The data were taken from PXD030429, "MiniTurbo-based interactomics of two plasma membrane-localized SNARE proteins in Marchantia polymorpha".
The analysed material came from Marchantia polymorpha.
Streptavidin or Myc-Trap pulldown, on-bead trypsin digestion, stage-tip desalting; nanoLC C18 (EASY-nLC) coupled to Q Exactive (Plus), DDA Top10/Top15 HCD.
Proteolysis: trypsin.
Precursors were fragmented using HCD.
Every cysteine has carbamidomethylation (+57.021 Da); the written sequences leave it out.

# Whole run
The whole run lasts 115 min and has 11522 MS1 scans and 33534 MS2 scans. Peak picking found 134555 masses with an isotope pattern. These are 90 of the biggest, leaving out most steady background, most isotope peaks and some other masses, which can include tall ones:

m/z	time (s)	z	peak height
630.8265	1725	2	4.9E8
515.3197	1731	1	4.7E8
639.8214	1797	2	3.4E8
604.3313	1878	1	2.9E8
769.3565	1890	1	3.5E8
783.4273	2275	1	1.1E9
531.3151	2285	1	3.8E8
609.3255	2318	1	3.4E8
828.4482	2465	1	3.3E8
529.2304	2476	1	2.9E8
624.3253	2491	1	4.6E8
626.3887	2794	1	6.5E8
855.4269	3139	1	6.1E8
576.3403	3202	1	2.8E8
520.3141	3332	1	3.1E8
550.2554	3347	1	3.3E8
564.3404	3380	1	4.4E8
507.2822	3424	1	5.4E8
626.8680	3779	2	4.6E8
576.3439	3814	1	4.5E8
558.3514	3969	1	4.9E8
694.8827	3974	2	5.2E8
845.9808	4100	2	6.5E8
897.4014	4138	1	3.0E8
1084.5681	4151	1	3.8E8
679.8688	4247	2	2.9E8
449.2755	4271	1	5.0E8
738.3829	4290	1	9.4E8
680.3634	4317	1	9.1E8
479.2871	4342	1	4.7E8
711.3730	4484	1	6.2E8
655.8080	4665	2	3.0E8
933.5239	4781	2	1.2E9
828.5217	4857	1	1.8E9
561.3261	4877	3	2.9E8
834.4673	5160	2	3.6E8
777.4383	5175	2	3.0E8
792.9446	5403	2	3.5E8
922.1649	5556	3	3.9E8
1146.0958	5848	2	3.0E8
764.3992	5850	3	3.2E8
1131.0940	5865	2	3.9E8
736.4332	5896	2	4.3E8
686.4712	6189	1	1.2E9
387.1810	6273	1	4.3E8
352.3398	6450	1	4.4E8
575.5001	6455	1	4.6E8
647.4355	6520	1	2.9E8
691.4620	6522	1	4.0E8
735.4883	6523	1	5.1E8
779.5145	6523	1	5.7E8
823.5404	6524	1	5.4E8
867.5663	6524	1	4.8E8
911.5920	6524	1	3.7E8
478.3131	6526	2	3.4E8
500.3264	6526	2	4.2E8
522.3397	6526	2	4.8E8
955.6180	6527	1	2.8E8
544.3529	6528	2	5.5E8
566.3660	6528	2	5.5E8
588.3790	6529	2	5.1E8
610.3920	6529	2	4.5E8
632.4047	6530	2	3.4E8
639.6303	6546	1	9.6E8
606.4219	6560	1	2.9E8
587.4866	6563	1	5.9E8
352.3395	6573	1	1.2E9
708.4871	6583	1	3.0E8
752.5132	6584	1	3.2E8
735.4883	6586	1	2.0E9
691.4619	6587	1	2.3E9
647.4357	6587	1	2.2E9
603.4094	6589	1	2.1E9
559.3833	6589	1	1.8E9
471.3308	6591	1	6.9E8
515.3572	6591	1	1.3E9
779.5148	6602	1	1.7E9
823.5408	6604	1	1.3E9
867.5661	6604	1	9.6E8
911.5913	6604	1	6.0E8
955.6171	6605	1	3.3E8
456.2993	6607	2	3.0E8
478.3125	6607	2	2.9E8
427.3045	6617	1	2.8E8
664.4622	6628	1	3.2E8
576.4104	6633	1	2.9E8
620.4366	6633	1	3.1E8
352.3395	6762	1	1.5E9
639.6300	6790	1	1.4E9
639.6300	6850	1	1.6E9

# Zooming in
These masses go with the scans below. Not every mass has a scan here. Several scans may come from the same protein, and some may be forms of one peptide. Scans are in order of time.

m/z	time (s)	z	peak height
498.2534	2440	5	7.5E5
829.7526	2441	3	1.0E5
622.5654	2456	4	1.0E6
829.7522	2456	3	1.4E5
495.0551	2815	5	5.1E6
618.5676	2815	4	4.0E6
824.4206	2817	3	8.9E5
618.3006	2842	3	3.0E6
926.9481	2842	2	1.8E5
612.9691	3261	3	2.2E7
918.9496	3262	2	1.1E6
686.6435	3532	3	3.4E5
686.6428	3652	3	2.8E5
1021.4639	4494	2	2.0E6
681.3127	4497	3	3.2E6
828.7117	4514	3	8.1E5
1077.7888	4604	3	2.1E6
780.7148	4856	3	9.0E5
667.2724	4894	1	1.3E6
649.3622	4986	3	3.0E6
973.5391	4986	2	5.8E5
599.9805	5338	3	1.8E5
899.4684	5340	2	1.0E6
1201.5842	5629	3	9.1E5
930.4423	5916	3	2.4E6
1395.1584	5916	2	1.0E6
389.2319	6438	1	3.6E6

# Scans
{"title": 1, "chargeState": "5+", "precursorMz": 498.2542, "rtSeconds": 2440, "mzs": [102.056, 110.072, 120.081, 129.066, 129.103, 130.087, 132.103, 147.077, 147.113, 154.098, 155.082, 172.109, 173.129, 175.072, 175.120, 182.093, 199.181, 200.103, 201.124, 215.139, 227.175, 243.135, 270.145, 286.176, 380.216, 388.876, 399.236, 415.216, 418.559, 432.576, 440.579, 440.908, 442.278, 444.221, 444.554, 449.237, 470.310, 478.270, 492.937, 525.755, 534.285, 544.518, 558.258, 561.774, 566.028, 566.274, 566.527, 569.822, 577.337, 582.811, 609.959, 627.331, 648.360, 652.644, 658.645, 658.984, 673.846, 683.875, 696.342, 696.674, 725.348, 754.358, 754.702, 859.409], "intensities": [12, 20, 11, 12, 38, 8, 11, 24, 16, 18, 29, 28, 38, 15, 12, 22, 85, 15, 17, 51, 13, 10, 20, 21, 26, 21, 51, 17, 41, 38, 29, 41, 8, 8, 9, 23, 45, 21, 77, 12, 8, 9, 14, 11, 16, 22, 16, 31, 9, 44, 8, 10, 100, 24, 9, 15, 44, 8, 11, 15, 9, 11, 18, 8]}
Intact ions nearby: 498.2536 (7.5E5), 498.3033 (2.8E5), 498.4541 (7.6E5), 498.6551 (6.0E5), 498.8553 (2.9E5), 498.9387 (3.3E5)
Interpretation: IISSIEQKEESKGNDDHVAM[Oxidation]IK, good
From: 14-3-3 domain-containing protein (AXG93_1130s1190, A0A176VJA6)
Peak identities:
m/z 147.113: y(1)
m/z 478.270: y(4)
m/z 577.337: y(5)
m/z 415.216: y(7)++
m/z 558.258: y(10)++
m/z 444.221: y(12)+++
m/z 658.645: y(17)+++
m/z 696.342: y(18)+++
m/z 725.348: y(19)+++
m/z 754.358: y(20)+++
m/z 227.175: b(2)
m/z 129.103: y(1)-H2O
m/z 130.087: y(1)-NH3
m/z 199.181: a(2)
m/z 102.056: immonium E
m/z 110.072: immonium H
m/z 444.554: y(12)+++ isotope
m/z 658.984: y(17)+++ isotope
m/z 696.674: y(18)+++ isotope

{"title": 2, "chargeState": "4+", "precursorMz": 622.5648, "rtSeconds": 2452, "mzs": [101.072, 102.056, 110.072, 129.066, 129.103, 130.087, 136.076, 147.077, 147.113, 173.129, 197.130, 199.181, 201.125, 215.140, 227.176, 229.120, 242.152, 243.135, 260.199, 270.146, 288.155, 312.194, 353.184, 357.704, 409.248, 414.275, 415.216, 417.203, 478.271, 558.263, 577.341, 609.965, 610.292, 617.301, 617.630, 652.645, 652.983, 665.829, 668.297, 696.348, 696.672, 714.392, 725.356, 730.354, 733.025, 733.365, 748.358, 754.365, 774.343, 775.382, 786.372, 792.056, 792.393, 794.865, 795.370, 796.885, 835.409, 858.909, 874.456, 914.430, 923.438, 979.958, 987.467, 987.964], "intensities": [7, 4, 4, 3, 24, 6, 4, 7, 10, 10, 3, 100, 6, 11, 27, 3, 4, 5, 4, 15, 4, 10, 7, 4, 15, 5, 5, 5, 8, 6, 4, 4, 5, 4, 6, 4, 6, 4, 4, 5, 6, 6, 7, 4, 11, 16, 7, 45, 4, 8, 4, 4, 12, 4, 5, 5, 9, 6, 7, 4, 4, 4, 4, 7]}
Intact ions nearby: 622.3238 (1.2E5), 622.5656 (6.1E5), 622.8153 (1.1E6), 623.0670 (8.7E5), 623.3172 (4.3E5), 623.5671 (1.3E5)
The same neutral mass as scan 1, at another charge and at about the same time. Recurring here: that scan's y(1), y(4), y(5), y(7)++, y(10)++, y(18)+++, y(19)+++ and y(20)+++.
Interpretation: IISSIEQKEESKGNDDHVAM[Oxidation]IK, firm
From: 14-3-3 domain-containing protein (AXG93_1130s1190, A0A176VJA6)
Peak identities:
m/z 147.113: y(1)
m/z 260.199: y(2)
m/z 478.271: y(4)
m/z 577.341: y(5)
m/z 714.392: y(6)
m/z 357.704: y(6)++
m/z 415.216: y(7)++
m/z 558.263: y(10)++
m/z 665.829: y(12)++
m/z 730.354: y(13)++
m/z 794.865: y(14)++
m/z 858.909: y(15)++
m/z 987.467: y(17)++
m/z 696.348: y(18)+++
m/z 725.356: y(19)+++
m/z 754.365: y(20)+++
m/z 792.056: y(21)+++
m/z 227.176: b(2)
m/z 129.103: y(1)-H2O
m/z 130.087: y(1)-NH3
m/z 414.275: y(4)-CH4SO
m/z 914.430: y(16)-NH3++
m/z 199.181: a(2)
m/z 173.129: internal-IS-CO
m/z 201.125: internal-IS
m/z 215.140: internal-IE-CO
m/z 243.135: internal-IE
m/z 270.146: internal-ISS-H2O
m/z 288.155: internal-ISS
m/z 101.072: immonium Q
m/z 102.056: immonium E
m/z 110.072: immonium H
m/z 795.370: y(14)++ isotope
m/z 987.964: y(17)++ isotope

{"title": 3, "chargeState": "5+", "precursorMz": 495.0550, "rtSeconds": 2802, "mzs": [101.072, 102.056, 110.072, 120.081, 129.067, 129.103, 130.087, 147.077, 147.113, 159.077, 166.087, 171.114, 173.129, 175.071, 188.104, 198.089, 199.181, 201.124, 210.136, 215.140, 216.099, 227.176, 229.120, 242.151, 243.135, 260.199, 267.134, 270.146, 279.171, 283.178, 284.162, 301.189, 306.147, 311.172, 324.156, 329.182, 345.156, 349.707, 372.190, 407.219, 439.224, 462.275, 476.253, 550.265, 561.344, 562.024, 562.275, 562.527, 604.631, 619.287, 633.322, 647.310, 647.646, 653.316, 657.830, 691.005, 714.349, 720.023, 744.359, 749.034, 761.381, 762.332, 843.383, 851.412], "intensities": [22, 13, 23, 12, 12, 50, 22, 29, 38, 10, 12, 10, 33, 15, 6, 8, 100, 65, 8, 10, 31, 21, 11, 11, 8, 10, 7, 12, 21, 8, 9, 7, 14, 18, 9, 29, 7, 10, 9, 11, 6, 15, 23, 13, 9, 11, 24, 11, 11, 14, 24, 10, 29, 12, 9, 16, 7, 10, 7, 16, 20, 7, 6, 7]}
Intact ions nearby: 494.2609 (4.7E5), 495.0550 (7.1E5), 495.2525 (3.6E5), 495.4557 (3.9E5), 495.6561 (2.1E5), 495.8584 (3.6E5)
Against scan 2, this peptide measures about 15.99 Da lighter. Recurring here: that scan's b(2), y(1) and y(2). Moved by the same mass, divided by the ion's charge: that scan's y(4) to 462.275, y(5) to 561.344, y(6)++ to 349.707, y(7)++ to 407.219, y(10)++ to 550.265.
Interpretation: IISSIEQKEESKGNDDHVAMIK, firm
From: 14-3-3 domain-containing protein (AXG93_1130s1190, A0A176VJA6)
Peak identities:
m/z 147.113: y(1)
m/z 260.199: y(2)
m/z 462.275: y(4)
m/z 561.344: y(5)
m/z 349.707: y(6)++
m/z 407.219: y(7)++
m/z 550.265: y(10)++
m/z 657.830: y(12)++
m/z 653.316: y(17)+++
m/z 691.005: y(18)+++
m/z 720.023: y(19)+++
m/z 749.034: y(20)+++
m/z 227.176: b(2)
m/z 129.103: y(1)-H2O
m/z 130.087: y(1)-NH3
m/z 199.181: a(2)
m/z 101.072: immonium Q
m/z 102.056: immonium E
m/z 110.072: immonium H

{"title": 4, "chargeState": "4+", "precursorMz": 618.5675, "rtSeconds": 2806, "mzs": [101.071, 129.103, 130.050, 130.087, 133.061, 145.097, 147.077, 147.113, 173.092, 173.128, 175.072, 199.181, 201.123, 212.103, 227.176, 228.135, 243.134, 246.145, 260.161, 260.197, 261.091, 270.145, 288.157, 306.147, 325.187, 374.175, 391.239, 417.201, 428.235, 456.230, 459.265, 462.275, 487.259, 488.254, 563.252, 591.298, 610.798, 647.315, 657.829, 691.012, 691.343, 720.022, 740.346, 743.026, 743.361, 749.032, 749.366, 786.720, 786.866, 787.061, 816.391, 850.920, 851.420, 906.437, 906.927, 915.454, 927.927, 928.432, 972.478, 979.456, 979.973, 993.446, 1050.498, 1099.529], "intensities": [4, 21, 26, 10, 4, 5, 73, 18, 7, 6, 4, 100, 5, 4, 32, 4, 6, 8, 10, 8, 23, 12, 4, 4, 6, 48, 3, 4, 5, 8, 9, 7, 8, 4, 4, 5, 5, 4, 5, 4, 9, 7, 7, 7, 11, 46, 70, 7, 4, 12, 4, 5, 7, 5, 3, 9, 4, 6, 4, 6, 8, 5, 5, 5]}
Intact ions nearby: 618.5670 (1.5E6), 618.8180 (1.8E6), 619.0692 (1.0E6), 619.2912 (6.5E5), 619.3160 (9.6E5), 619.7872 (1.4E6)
The same neutral mass as scan 3, at another charge and at about the same time. The peaks in common include that scan's b(2), y(1), y(2), y(4), y(12)++, y(18)+++, y(19)+++ and y(20)+++.
Interpretation: IISSIEQKEESKGNDDHVAMIK, firm
From: 14-3-3 domain-containing protein (AXG93_1130s1190, A0A176VJA6)
Peak identities:
m/z 147.113: y(1)
m/z 260.197: y(2)
m/z 391.239: y(3)
m/z 462.275: y(4)
m/z 1099.529: y(10)
m/z 657.829: y(12)++
m/z 786.866: y(14)++
m/z 850.920: y(15)++
m/z 691.012: y(18)+++
m/z 720.022: y(19)+++
m/z 749.032: y(20)+++
m/z 786.720: y(21)+++
m/z 227.176: b(2)
m/z 129.103: y(1)-H2O
m/z 130.087: y(1)-NH3
m/z 906.437: y(16)-NH3++
m/z 199.181: a(2)
m/z 270.145: internal-ISS-H2O
m/z 288.157: internal-ISS
m/z 417.201: internal-SSIE
m/z 101.071: immonium Q
m/z 691.343: y(18)+++ isotope
m/z 749.366: y(20)+++ isotope
m/z 787.061: y(21)+++ isotope
m/z 851.420: y(15)++ isotope

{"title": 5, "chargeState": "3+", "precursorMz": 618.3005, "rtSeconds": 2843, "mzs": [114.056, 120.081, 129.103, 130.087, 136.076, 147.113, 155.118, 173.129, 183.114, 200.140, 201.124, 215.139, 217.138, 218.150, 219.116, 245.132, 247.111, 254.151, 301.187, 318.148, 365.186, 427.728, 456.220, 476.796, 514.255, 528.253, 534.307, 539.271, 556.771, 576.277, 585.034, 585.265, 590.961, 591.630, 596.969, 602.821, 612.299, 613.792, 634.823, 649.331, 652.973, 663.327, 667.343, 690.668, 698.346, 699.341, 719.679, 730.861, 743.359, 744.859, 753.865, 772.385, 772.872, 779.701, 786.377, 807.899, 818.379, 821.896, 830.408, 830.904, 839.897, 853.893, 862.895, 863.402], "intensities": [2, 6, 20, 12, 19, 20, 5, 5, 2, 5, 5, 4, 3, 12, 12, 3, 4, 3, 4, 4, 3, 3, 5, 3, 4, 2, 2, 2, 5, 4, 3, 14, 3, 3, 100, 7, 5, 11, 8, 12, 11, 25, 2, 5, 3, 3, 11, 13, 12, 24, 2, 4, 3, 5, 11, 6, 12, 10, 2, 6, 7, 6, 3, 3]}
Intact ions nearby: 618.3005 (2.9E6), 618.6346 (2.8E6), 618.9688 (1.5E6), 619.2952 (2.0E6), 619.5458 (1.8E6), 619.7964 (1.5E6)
Interpretation: [Acetyl]-AARDELREENVYM[Oxidation]AK, firm
From: 14-3-3 domain-containing protein (AXG93_1130s1190, A0A176VJA6)
Peak identities:
m/z 147.113: y(1)
m/z 218.150: y(2)
m/z 365.186: y(3)
m/z 528.253: y(4)
m/z 634.823: y(10)++
m/z 699.341: y(11)++
m/z 114.056: b(1)
m/z 456.220: b(4)
m/z 585.265: b(5)
m/z 698.346: b(6)
m/z 427.728: b(7)++
m/z 556.771: b(9)++
m/z 613.792: b(10)++
m/z 663.327: b(11)++
m/z 744.859: b(12)++
m/z 818.379: b(13)++
m/z 853.893: b(14)++
m/z 129.103: y(1)-H2O
m/z 130.087: y(1)-NH3
m/z 200.140: y(2)-H2O
m/z 201.124: y(2)-NH3
m/z 301.187: y(3)-CH4SO
m/z 602.821: y(10)-CH4SO++
m/z 667.343: y(11)-CH4SO++
m/z 596.969: precursor-CH4SO+++
m/z 612.299: precursor-H2O+++
m/z 136.076: immonium Y

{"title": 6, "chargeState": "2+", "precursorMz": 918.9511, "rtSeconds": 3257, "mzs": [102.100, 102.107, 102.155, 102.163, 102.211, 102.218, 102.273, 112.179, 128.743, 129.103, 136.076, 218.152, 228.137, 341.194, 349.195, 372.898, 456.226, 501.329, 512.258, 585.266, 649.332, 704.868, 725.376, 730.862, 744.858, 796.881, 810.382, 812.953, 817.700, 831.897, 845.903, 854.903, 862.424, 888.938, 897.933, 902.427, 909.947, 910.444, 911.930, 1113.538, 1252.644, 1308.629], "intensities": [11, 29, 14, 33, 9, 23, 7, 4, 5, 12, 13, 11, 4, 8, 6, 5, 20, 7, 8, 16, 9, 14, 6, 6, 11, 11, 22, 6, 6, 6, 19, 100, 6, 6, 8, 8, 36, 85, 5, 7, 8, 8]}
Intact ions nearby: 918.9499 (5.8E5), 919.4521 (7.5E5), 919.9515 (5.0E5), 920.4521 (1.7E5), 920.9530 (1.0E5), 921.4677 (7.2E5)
Relative to scan 5, this peptide measures about 15.99 Da lighter. Shared peaks include that scan's b(4), b(5), b(12)++ and y(2). Moved by the same mass, divided by the ion's charge: scan 5's b(13)++ to 810.382, b(14)++ to 845.903, y(3) to 349.195, y(4) to 512.258.
Interpretation: [Acetyl]-AARDELREENVYMAK, firm
From: 14-3-3 domain-containing protein (AXG93_1130s1190, A0A176VJA6)
Peak identities:
m/z 218.152: y(2)
m/z 349.195: y(3)
m/z 512.258: y(4)
m/z 725.376: y(6)
m/z 1252.644: y(10)
m/z 862.424: y(14)++
m/z 341.194: b(3)
m/z 456.226: b(4)
m/z 585.266: b(5)
m/z 744.858: b(12)++
m/z 810.382: b(13)++
m/z 845.903: b(14)++
m/z 129.103: y(1)-H2O
m/z 1308.629: b(11)-NH3
m/z 909.947: precursor-H2O++
m/z 910.444: precursor-NH3++
m/z 136.076: immonium Y

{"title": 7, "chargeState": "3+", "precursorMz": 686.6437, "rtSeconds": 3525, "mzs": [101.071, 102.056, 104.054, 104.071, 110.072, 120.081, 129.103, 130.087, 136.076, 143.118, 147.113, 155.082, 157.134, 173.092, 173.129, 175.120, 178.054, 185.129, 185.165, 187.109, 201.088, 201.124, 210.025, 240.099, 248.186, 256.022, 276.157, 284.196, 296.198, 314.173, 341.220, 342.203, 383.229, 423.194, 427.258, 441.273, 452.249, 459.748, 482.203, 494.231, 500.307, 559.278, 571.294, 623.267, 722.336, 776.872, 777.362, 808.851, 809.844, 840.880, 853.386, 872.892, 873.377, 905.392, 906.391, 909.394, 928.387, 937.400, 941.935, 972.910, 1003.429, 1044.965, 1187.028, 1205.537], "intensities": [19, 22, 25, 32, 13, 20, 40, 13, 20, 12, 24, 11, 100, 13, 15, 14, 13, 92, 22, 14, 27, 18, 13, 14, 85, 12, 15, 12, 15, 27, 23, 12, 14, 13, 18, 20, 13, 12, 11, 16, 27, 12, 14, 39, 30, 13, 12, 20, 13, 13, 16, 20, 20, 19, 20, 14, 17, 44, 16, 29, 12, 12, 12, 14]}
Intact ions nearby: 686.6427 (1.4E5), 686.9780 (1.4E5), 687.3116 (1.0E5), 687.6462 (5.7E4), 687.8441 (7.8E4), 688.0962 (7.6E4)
Interpretation: LAEQAERYDEMVEAM[Oxidation]EK, firm
From: 14-3-3 domain-containing protein (AXG93_1130s1190, A0A176VJA6)
Peak identities:
m/z 147.113: y(1)
m/z 276.157: y(2)
m/z 423.194: y(3)
m/z 494.231: y(4)
m/z 623.267: y(5)
m/z 722.336: y(6)
m/z 853.386: y(7)
m/z 808.851: y(13)++
m/z 872.892: y(14)++
m/z 937.400: y(15)++
m/z 972.910: y(16)++
m/z 185.129: b(2)
m/z 314.173: b(3)
m/z 1205.537: b(10)
m/z 129.103: y(1)-H2O
m/z 130.087: y(1)-NH3
m/z 840.880: y(14)-CH4SO++
m/z 928.387: y(15)-H2O++
m/z 809.844: b(14)-NH3++
m/z 157.134: a(2)
m/z 173.092: internal-AE-CO
m/z 201.088: internal-AE
m/z 101.071: immonium Q
m/z 102.056: immonium E
m/z 104.054: immonium M
m/z 136.076: immonium Y

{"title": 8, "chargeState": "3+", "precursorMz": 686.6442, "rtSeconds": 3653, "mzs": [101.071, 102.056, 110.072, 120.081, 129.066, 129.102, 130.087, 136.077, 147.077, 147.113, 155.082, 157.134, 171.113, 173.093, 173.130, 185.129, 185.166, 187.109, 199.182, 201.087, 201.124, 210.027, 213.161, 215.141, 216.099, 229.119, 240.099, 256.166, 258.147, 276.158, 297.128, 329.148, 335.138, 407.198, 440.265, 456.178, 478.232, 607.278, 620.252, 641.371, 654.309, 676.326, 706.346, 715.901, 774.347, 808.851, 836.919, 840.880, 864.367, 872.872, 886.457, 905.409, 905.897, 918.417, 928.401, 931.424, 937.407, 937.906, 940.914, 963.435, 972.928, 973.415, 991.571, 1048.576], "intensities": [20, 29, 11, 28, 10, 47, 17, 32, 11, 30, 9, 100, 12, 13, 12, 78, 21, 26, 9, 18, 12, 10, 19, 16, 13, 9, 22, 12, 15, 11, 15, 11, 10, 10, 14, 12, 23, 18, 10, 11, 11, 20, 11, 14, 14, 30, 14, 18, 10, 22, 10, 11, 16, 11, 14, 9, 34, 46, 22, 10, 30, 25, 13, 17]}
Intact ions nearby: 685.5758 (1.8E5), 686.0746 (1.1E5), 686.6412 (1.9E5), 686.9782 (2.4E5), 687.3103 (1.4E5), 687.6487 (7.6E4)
The same precursor as scan 7, but 2 min later. A modification may sit on another residue here, which would move the fragments between the two sites. Shared peaks include scan 7's b(2), y(1), y(2), y(13)++, y(14)++, y(15)++ and y(16)++.
Interpretation: LAEQAERYDEM[Oxidation]VEAMEK, firm
From: 14-3-3 domain-containing protein (AXG93_1130s1190, A0A176VJA6)
Peak identities:
m/z 147.113: y(1)
m/z 276.158: y(2)
m/z 407.198: y(3)
m/z 478.232: y(4)
m/z 607.278: y(5)
m/z 706.346: y(6)
m/z 808.851: y(13)++
m/z 872.872: y(14)++
m/z 937.407: y(15)++
m/z 972.928: y(16)++
m/z 185.129: b(2)
m/z 129.102: y(1)-H2O
m/z 130.087: y(1)-NH3
m/z 258.147: y(2)-H2O
m/z 840.880: y(14)-CH4SO++
m/z 864.367: y(14)-NH3++
m/z 905.409: y(15)-CH4SO++
m/z 928.401: y(15)-H2O++
m/z 157.134: a(2)
m/z 329.148: internal-AEQ
m/z 101.071: immonium Q
m/z 102.056: immonium E
m/z 136.077: immonium Y
m/z 937.906: y(15)++ isotope

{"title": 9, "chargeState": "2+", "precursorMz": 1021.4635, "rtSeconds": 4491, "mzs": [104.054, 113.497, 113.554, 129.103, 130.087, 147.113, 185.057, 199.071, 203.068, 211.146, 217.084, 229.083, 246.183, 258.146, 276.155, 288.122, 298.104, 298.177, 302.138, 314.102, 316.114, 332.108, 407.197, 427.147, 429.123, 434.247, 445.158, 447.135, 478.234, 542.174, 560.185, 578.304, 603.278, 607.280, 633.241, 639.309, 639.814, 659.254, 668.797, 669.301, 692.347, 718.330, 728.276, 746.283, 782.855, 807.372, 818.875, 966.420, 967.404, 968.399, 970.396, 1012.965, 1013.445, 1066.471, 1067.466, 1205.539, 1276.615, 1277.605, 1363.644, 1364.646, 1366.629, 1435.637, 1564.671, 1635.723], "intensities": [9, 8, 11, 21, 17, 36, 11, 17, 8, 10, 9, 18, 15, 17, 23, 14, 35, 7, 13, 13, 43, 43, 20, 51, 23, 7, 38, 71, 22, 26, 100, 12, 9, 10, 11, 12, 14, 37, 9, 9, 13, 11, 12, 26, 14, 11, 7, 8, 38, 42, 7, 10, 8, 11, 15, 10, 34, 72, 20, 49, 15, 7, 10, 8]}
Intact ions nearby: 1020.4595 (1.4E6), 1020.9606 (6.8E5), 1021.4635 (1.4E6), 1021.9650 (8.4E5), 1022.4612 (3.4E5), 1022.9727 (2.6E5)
Compared with scan 7, this peptide measures about 16.00 Da lighter. The peaks in common include scan 7's b(10), y(1) and y(2). Shifted by that mass: that scan's y(3) to 407.197, y(4) to 478.234, y(5) to 607.280.
Interpretation: LAEQAERYDEMVEAMEK, firm
From: 14-3-3 domain-containing protein (AXG93_1130s1190, A0A176VJA6)
Peak identities:
m/z 147.113: y(1)
m/z 276.155: y(2)
m/z 407.197: y(3)
m/z 478.234: y(4)
m/z 607.280: y(5)
m/z 966.420: y(8)
m/z 1205.539: b(10)
m/z 603.278: b(10)++
m/z 668.797: b(11)++
m/z 1435.637: b(12)
m/z 718.330: b(12)++
m/z 1564.671: b(13)
m/z 782.855: b(13)++
m/z 1635.723: b(14)
m/z 129.103: y(1)-H2O
m/z 130.087: y(1)-NH3
m/z 258.146: y(2)-H2O
m/z 1012.965: precursor-NH3++
m/z 104.054: immonium M
m/z 669.301: b(11)++ isotope

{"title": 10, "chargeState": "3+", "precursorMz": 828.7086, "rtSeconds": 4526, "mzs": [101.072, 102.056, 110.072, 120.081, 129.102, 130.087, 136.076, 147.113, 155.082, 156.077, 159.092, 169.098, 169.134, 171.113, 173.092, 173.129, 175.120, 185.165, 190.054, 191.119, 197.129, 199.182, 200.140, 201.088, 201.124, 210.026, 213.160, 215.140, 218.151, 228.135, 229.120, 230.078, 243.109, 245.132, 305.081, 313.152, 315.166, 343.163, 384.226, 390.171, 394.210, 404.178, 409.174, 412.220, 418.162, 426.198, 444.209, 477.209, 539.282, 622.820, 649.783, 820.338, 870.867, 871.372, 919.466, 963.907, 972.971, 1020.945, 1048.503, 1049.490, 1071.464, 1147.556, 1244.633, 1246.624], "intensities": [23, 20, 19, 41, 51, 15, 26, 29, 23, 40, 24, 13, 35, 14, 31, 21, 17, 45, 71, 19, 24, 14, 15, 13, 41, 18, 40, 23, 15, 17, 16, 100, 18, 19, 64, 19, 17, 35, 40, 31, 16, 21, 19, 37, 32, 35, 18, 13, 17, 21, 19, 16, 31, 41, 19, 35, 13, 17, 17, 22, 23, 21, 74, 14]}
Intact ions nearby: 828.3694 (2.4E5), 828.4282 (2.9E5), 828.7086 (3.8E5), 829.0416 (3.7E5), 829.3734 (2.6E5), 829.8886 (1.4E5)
Interpretation: DNLTLWTSDMQEDAGDDTKEAK at M+1, good
From: 14-3-3 domain-containing protein (AXG93_1130s1190, A0A176VJA6)
Peak identities:
m/z 147.113: y(1)
m/z 218.151: y(2)
m/z 820.338: y(15)++
m/z 870.867: y(16)++
m/z 963.907: y(17)++
m/z 230.078: b(2)
m/z 343.163: b(3)
m/z 444.209: b(4)
m/z 129.102: y(1)-H2O
m/z 130.087: y(1)-NH3
m/z 200.140: y(2)-H2O
m/z 201.124: y(2)-NH3
m/z 426.198: b(4)-H2O
m/z 539.282: b(5)-H2O
m/z 315.166: a(3)
m/z 101.072: immonium Q
m/z 102.056: immonium E
m/z 159.092: immonium W
m/z 871.372: y(16)++ isotope

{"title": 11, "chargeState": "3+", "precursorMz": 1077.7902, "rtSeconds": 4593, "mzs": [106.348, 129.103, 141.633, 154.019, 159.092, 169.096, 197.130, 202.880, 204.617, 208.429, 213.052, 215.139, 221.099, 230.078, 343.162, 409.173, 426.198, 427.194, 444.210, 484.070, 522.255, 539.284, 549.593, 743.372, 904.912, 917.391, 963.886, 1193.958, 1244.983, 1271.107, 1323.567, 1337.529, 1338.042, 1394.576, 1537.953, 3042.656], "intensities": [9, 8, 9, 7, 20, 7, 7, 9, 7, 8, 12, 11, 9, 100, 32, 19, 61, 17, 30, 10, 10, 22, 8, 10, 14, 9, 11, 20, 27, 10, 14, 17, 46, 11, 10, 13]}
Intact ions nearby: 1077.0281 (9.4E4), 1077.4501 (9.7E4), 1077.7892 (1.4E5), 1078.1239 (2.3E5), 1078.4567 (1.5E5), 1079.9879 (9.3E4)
Interpretation: DNLTLWTSDMQEDAGDDTKEAKTEDAEDS at M+1, good
From: 14-3-3 domain-containing protein (AXG93_1130s1190, A0A176VJA6)
Peak identities:
m/z 1193.958: y(22)++
m/z 1337.529: y(24)++
m/z 230.078: b(2)
m/z 343.162: b(3)
m/z 444.210: b(4)
m/z 743.372: b(6)
m/z 213.052: b(2)-NH3
m/z 426.198: b(4)-H2O
m/z 539.284: b(5)-H2O
m/z 197.130: internal-LT-H2O
m/z 215.139: internal-LT
m/z 159.092: immonium W
m/z 1338.042: y(24)++ isotope

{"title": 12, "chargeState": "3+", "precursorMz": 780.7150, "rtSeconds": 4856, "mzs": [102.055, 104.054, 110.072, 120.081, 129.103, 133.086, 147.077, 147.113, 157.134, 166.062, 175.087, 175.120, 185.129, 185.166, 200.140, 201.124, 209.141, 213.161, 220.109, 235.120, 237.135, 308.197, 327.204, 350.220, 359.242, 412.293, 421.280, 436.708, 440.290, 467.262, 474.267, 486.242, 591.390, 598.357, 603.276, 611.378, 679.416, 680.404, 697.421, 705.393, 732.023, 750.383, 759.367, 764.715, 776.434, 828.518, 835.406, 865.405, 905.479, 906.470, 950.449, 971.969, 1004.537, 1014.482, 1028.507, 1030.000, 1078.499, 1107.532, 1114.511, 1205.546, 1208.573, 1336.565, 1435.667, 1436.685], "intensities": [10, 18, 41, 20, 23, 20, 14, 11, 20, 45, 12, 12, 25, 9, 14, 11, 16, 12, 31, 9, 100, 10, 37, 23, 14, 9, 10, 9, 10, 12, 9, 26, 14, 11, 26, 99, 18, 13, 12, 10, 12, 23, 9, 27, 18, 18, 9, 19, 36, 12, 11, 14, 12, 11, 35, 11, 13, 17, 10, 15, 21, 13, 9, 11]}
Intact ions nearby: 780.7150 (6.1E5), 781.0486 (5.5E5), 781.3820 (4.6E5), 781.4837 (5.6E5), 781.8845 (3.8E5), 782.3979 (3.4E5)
Against scan 9, the neutral mass is about 298.21 Da heavier. The peaks in common include that scan's b(10), b(10)++, b(12) and y(1). Shifted by that mass: that scan's y(3) to 705.393 (y(6) here), y(4) to 776.434 (y(7) here), y(5) to 905.479 (y(8) here).
Interpretation: LAEQAERYDEMVEAMEKVAK, good
From: 14-3-3 domain-containing protein (AXG93_1130s1190, A0A176VJA6)
Peak identities:
m/z 147.113: y(1)
m/z 705.393: y(6)
m/z 776.434: y(7)
m/z 905.479: y(8)
m/z 1004.537: y(9)
m/z 1078.499: y(18)++
m/z 185.129: b(2)
m/z 1205.546: b(10)
m/z 603.276: b(10)++
m/z 1336.565: b(11)
m/z 1435.667: b(12)
m/z 129.103: y(1)-H2O
m/z 200.140: y(2)-H2O
m/z 201.124: y(2)-NH3
m/z 157.134: a(2)
m/z 102.055: immonium E
m/z 104.054: immonium M

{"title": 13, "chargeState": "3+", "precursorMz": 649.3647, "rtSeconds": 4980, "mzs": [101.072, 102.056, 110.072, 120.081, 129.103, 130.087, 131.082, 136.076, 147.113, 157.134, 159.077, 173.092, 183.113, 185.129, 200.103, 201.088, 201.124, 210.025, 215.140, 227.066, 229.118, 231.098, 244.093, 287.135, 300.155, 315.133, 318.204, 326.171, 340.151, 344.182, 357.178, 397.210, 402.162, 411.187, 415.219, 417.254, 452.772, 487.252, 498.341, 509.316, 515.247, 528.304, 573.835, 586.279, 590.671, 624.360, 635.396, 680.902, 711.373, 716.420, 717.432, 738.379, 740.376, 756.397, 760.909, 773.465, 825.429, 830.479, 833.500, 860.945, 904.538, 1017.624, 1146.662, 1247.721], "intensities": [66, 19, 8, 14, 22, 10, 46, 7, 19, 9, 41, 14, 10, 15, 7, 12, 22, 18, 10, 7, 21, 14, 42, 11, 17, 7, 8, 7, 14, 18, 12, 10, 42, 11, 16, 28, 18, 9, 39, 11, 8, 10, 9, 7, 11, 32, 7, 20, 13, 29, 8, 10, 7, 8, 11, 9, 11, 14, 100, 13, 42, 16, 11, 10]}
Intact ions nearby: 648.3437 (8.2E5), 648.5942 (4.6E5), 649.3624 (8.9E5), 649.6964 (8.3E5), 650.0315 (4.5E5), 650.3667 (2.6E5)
Interpretation: SAQDIALTELAPTHPIRL, firm
From: 14-3-3 domain-containing protein (AXG93_1130s1190, A0A176VJA6)
Peak identities:
m/z 498.341: y(4)
m/z 635.396: y(5)
m/z 318.204: y(5)++
m/z 833.500: y(7)
m/z 417.254: y(7)++
m/z 904.538: y(8)
m/z 452.772: y(8)++
m/z 1017.624: y(9)
m/z 509.316: y(9)++
m/z 1146.662: y(10)
m/z 573.835: y(10)++
m/z 1247.721: y(11)
m/z 624.360: y(11)++
m/z 680.902: y(12)++
m/z 716.420: y(13)++
m/z 830.479: y(15)++
m/z 159.077: b(2)
m/z 287.135: b(3)
m/z 402.162: b(4)
m/z 515.247: b(5)
m/z 586.279: b(6)
m/z 131.082: a(2)
m/z 487.252: a(5)
m/z 157.134: internal-IA-CO
m/z 185.129: internal-IA
m/z 200.103: internal-AQ
m/z 201.124: internal-DI-CO
m/z 215.140: internal-LT
m/z 229.118: internal-DI
m/z 231.098: internal-TE
m/z 244.093: internal-QD
m/z 300.155: internal-DIA
m/z 315.133: internal-AQD
m/z 326.171: internal-LTE-H2O
m/z 344.182: internal-LTE
m/z 357.178: internal-QDI
m/z 415.219: internal-ALTE
m/z 101.072: immonium Q
m/z 102.056: immonium E
m/z 110.072: immonium H

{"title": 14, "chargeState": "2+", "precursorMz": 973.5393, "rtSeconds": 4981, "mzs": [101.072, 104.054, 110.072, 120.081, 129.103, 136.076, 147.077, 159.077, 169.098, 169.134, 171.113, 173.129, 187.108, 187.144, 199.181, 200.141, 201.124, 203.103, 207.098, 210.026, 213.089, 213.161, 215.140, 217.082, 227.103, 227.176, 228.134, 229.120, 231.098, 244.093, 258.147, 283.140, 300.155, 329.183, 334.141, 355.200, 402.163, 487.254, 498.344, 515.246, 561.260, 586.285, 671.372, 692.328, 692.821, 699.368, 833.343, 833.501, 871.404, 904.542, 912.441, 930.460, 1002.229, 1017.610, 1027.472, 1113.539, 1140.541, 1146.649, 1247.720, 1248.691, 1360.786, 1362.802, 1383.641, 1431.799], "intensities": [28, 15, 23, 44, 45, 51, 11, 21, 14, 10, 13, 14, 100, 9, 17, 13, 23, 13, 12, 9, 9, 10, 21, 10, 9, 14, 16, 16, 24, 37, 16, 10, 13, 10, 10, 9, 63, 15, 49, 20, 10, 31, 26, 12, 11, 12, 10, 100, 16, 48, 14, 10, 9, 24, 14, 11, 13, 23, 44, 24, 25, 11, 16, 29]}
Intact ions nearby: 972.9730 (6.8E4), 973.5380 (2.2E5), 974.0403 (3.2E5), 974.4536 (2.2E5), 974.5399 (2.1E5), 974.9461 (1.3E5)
The same neutral mass as scan 13, in a different charge state and at about the same time. Recurring here: scan 13's b(5), b(6), y(4), y(7), y(8), y(9), y(10) and y(11).
Interpretation: SAQDIALTELAPTHPIRL, firm
From: 14-3-3 domain-containing protein (AXG93_1130s1190, A0A176VJA6)
Peak identities:
m/z 498.344: y(4)
m/z 833.501: y(7)
m/z 904.542: y(8)
m/z 1017.610: y(9)
m/z 1146.649: y(10)
m/z 1247.720: y(11)
m/z 1360.786: y(12)
m/z 159.077: b(2)
m/z 402.163: b(4)
m/z 515.246: b(5)
m/z 586.285: b(6)
m/z 699.368: b(7)
m/z 912.441: b(9)-NH3
m/z 487.254: a(5)
m/z 671.372: a(7)
m/z 300.155: internal-DIA
m/z 101.072: immonium Q
m/z 110.072: immonium H

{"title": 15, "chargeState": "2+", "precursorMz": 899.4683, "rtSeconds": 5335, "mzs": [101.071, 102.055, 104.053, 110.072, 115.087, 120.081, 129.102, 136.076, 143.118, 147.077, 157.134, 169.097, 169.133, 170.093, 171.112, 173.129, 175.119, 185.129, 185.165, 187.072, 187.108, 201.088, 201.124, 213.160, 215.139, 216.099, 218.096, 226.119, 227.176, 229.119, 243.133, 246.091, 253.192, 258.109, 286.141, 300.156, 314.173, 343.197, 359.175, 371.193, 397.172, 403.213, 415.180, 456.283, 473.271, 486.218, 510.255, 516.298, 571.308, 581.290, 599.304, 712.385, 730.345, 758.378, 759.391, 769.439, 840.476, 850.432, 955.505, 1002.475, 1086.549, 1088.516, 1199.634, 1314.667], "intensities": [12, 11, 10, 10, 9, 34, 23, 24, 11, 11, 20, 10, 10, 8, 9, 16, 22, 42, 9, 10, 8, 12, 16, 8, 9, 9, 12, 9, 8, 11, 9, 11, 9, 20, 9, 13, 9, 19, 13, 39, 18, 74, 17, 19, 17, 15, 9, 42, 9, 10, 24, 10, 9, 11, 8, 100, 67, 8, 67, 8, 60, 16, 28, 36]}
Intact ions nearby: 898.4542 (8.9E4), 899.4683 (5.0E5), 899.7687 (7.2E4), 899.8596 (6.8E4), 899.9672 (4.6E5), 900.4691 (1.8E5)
Interpretation: IAEGLDLMDAPGVLPMR, firm
From: G domain-containing protein (AXG93_4537s1060, A0A176VRM2)
Peak identities:
m/z 175.119: y(1)
m/z 403.213: y(3)
m/z 516.298: y(4)
m/z 769.439: y(7)
m/z 840.476: y(8)
m/z 955.505: y(9)
m/z 1086.549: y(10)
m/z 1199.634: y(11)
m/z 1314.667: y(12)
m/z 185.129: b(2)
m/z 314.173: b(3)
m/z 371.193: b(4)
m/z 599.304: b(6)
m/z 712.385: b(7)
m/z 581.290: b(6)-H2O
m/z 157.134: a(2)
m/z 343.197: a(4)
m/z 571.308: a(6)
m/z 143.118: internal-GL-CO
m/z 169.097: internal-AP
m/z 171.112: internal-GL
m/z 185.165: internal-VL-CO
m/z 187.072: internal-EG
m/z 201.088: internal-AE
m/z 201.124: internal-LD-CO
m/z 213.160: internal-VL
m/z 226.119: internal-APG
m/z 229.119: internal-LD
m/z 258.109: internal-AEG
m/z 286.141: internal-GLD
m/z 300.156: internal-EGL
m/z 415.180: internal-EGLD
m/z 102.055: immonium E
m/z 104.053: immonium M

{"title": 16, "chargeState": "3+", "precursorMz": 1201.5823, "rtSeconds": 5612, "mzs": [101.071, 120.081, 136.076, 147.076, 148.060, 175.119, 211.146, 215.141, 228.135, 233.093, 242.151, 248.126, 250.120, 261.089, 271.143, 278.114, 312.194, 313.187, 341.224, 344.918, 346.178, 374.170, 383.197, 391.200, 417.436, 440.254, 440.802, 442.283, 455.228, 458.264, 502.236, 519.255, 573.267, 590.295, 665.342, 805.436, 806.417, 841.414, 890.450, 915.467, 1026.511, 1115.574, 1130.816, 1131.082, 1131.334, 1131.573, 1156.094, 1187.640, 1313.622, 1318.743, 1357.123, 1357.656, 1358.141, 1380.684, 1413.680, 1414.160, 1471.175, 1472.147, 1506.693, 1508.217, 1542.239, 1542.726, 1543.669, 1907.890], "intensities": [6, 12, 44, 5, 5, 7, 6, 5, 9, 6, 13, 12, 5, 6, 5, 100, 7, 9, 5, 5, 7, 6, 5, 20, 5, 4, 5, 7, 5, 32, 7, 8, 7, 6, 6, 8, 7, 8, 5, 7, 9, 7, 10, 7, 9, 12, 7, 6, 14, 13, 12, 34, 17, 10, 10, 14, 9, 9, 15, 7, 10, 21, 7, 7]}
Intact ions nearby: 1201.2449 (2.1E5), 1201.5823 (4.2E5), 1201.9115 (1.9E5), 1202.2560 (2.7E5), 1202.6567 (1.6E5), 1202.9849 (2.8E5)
Interpretation: YNIQAADLSGEEFLEQLGQDKFQGDVNQAAFR at M+1, good
From: G domain-containing protein (AXG93_4537s1060, A0A176VRM2)
Peak identities:
m/z 175.119: y(1)
m/z 805.436: y(7)
m/z 1380.684: y(12)
m/z 1156.094: y(20)++
m/z 1313.622: y(23)++
m/z 1357.123: y(24)++
m/z 1413.680: y(25)++
m/z 1471.175: y(26)++
m/z 1506.693: y(27)++
m/z 1542.239: y(28)++
m/z 278.114: b(2)
m/z 391.200: b(3)
m/z 519.255: b(4)
m/z 590.295: b(5)
m/z 261.089: b(2)-NH3
m/z 374.170: b(3)-NH3
m/z 502.236: b(4)-NH3
m/z 573.267: b(5)-NH3
m/z 250.120: a(2)
m/z 228.135: internal-NI
m/z 242.151: internal-IQ
m/z 313.187: internal-IQA
m/z 101.071: immonium Q
m/z 120.081: immonium F
m/z 136.076: immonium Y

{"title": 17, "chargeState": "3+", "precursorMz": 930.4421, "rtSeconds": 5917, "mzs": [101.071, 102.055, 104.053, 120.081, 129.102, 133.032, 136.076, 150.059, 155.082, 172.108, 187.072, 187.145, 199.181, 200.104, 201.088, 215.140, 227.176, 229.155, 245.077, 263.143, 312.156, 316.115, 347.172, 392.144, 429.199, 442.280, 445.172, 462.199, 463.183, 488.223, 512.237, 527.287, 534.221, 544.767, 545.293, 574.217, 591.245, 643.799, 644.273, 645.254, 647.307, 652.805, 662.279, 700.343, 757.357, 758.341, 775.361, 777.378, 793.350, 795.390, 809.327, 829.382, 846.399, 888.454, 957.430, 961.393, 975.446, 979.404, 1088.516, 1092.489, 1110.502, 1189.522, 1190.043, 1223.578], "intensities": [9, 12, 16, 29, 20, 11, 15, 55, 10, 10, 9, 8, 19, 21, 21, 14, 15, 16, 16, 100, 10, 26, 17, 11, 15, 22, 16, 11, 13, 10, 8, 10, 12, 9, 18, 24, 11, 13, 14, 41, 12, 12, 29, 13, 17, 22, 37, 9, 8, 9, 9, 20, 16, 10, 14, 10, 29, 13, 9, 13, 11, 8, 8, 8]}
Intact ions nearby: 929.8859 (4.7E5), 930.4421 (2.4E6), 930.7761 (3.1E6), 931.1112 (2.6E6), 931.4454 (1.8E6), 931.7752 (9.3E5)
Interpretation: QAFDEAIAELDTLGEESYKDSTLIM, good
From: 14-3-3 domain-containing protein (AXG93_1130s1190, A0A176VJA6)
Peak identities:
m/z 150.059: y(1)
m/z 263.143: y(2)
m/z 200.104: b(2)
m/z 347.172: b(3)
m/z 462.199: b(4)
m/z 591.245: b(5)
m/z 662.279: b(6)
m/z 775.361: b(7)
m/z 846.399: b(8)
m/z 975.446: b(9)
m/z 445.172: b(4)-NH3
m/z 574.217: b(5)-NH3
m/z 644.273: b(6)-H2O
m/z 645.254: b(6)-NH3
m/z 757.357: b(7)-H2O
m/z 758.341: b(7)-NH3
m/z 829.382: b(8)-NH3
m/z 957.430: b(9)-H2O
m/z 101.071: a(1)
m/z 172.108: a(2)
m/z 187.072: internal-GE
m/z 187.145: internal-TL-CO
m/z 199.181: internal-LI-CO
m/z 201.088: internal-EA
m/z 215.140: internal-TL
m/z 227.176: internal-LI
m/z 245.077: internal-DE
m/z 316.115: internal-DEA
m/z 392.144: internal-FDE
m/z 429.199: internal-DEAI
m/z 463.183: internal-AFDE
m/z 102.055: immonium E
m/z 104.053: immonium M
m/z 120.081: immonium F
m/z 136.076: immonium Y

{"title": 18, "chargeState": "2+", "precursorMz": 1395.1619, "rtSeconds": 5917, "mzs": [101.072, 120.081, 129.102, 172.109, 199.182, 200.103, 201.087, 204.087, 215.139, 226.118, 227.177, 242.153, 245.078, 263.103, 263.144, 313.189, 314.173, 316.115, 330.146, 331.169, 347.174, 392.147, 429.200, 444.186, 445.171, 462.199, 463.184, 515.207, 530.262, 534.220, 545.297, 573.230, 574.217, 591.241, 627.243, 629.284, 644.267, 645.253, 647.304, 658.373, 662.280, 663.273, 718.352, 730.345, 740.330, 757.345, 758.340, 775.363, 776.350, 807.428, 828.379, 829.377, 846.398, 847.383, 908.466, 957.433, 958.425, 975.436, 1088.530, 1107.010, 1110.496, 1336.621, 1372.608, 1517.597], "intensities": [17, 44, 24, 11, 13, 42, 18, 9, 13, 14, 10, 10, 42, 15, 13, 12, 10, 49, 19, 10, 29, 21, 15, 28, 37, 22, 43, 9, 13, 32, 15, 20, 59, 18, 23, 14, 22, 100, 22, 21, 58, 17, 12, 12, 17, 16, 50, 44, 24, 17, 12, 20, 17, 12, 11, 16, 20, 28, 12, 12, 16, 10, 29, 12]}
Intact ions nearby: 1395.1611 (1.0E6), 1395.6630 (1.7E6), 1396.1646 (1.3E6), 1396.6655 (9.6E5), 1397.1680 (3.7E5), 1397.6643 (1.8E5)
The same neutral mass as scan 17, in a different charge state and at about the same time. The peaks in common include that scan's b(3), b(4), b(5), b(6), b(7), b(8), b(9) and y(2).
Interpretation: QAFDEAIAELDTLGEESYKDSTLIM, firm
From: 14-3-3 domain-containing protein (AXG93_1130s1190, A0A176VJA6)
Peak identities:
m/z 263.144: y(2)
m/z 807.428: y(7)
m/z 200.103: b(2)
m/z 347.174: b(3)
m/z 462.199: b(4)
m/z 591.241: b(5)
m/z 662.280: b(6)
m/z 775.363: b(7)
m/z 846.398: b(8)
m/z 975.436: b(9)
m/z 1088.530: b(10)
m/z 330.146: b(3)-NH3
m/z 444.186: b(4)-H2O
m/z 445.171: b(4)-NH3
m/z 573.230: b(5)-H2O
m/z 574.217: b(5)-NH3
m/z 644.267: b(6)-H2O
m/z 645.253: b(6)-NH3
m/z 757.345: b(7)-H2O
m/z 758.340: b(7)-NH3
m/z 828.379: b(8)-H2O
m/z 829.377: b(8)-NH3
m/z 957.433: b(9)-H2O
m/z 958.425: b(9)-NH3
m/z 101.072: a(1)
m/z 172.109: a(2)
m/z 199.182: internal-LI-CO
m/z 201.087: internal-EA
m/z 215.139: internal-TL
m/z 227.177: internal-LI
m/z 245.078: internal-DE
m/z 263.103: internal-FD
m/z 314.173: internal-EAI
m/z 316.115: internal-DEA
m/z 392.147: internal-FDE
m/z 429.200: internal-DEAI
m/z 463.184: internal-AFDE
m/z 120.081: immonium F

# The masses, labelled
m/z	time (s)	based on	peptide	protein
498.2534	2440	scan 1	IISSIEQKEESKGNDDHVAM[Oxidation]IK	14-3-3 domain-containing protein (A0A176VJA6)
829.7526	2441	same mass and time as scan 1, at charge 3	IISSIEQKEESKGNDDHVAM[Oxidation]IK	14-3-3 domain-containing protein (A0A176VJA6)
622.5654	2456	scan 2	IISSIEQKEESKGNDDHVAM[Oxidation]IK	14-3-3 domain-containing protein (A0A176VJA6)
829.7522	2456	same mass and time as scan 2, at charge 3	IISSIEQKEESKGNDDHVAM[Oxidation]IK	14-3-3 domain-containing protein (A0A176VJA6)
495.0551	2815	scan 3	IISSIEQKEESKGNDDHVAMIK	14-3-3 domain-containing protein (A0A176VJA6)
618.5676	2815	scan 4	IISSIEQKEESKGNDDHVAMIK	14-3-3 domain-containing protein (A0A176VJA6)
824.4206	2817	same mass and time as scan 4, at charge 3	IISSIEQKEESKGNDDHVAMIK	14-3-3 domain-containing protein (A0A176VJA6)
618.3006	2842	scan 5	[Acetyl]-AARDELREENVYM[Oxidation]AK	14-3-3 domain-containing protein (A0A176VJA6)
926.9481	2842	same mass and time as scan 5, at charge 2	[Acetyl]-AARDELREENVYM[Oxidation]AK	14-3-3 domain-containing protein (A0A176VJA6)
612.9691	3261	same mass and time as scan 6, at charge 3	[Acetyl]-AARDELREENVYMAK	14-3-3 domain-containing protein (A0A176VJA6)
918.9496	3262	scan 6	[Acetyl]-AARDELREENVYMAK	14-3-3 domain-containing protein (A0A176VJA6)
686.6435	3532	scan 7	LAEQAERYDEMVEAM[Oxidation]EK	14-3-3 domain-containing protein (A0A176VJA6)
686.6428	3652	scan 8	LAEQAERYDEM[Oxidation]VEAMEK	14-3-3 domain-containing protein (A0A176VJA6)
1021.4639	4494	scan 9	LAEQAERYDEMVEAMEK	14-3-3 domain-containing protein (A0A176VJA6)
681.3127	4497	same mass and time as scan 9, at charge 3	LAEQAERYDEMVEAMEK	14-3-3 domain-containing protein (A0A176VJA6)
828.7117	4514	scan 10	DNLTLWTSDMQEDAGDDTKEAK at M+1	14-3-3 domain-containing protein (A0A176VJA6)
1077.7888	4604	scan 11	DNLTLWTSDMQEDAGDDTKEAKTEDAEDS at M+1	14-3-3 domain-containing protein (A0A176VJA6)
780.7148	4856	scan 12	LAEQAERYDEMVEAMEKVAK	14-3-3 domain-containing protein (A0A176VJA6)
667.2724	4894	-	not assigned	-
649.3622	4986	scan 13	SAQDIALTELAPTHPIRL	14-3-3 domain-containing protein (A0A176VJA6)
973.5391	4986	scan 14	SAQDIALTELAPTHPIRL	14-3-3 domain-containing protein (A0A176VJA6)
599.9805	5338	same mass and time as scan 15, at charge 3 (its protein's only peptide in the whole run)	IAEGLDLMDAPGVLPMR	G domain-containing protein (A0A176VRM2) (rests on one peptide)
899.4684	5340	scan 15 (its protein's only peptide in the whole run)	IAEGLDLMDAPGVLPMR	G domain-containing protein (A0A176VRM2) (rests on one peptide)
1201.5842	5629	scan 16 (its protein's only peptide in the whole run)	YNIQAADLSGEEFLEQLGQDKFQGDVNQAAFR at M+1	G domain-containing protein (A0A176VRM2) (rests on one peptide)
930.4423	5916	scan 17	QAFDEAIAELDTLGEESYKDSTLIM	14-3-3 domain-containing protein (A0A176VJA6)
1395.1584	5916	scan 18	QAFDEAIAELDTLGEESYKDSTLIM	14-3-3 domain-containing protein (A0A176VJA6)
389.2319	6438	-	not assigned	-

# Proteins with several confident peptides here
- Scans 1, 2, 3, 4, 5, 6, 7, 8, 9, 10, 11, 12, 13, 14, 17 and 18: 8 peptides of 14-3-3 domain-containing protein (AXG93_1130s1190, A0A176VJA6). These scans cover residues 2-36, 68-89, 160-177, 203-227 and 232-260 of its 260 residues.
- Scans 15 and 16: 2 peptides of G domain-containing protein (AXG93_4537s1060, A0A176VRM2). These scans cover residues 264-280 and 329-360 of its 384 residues.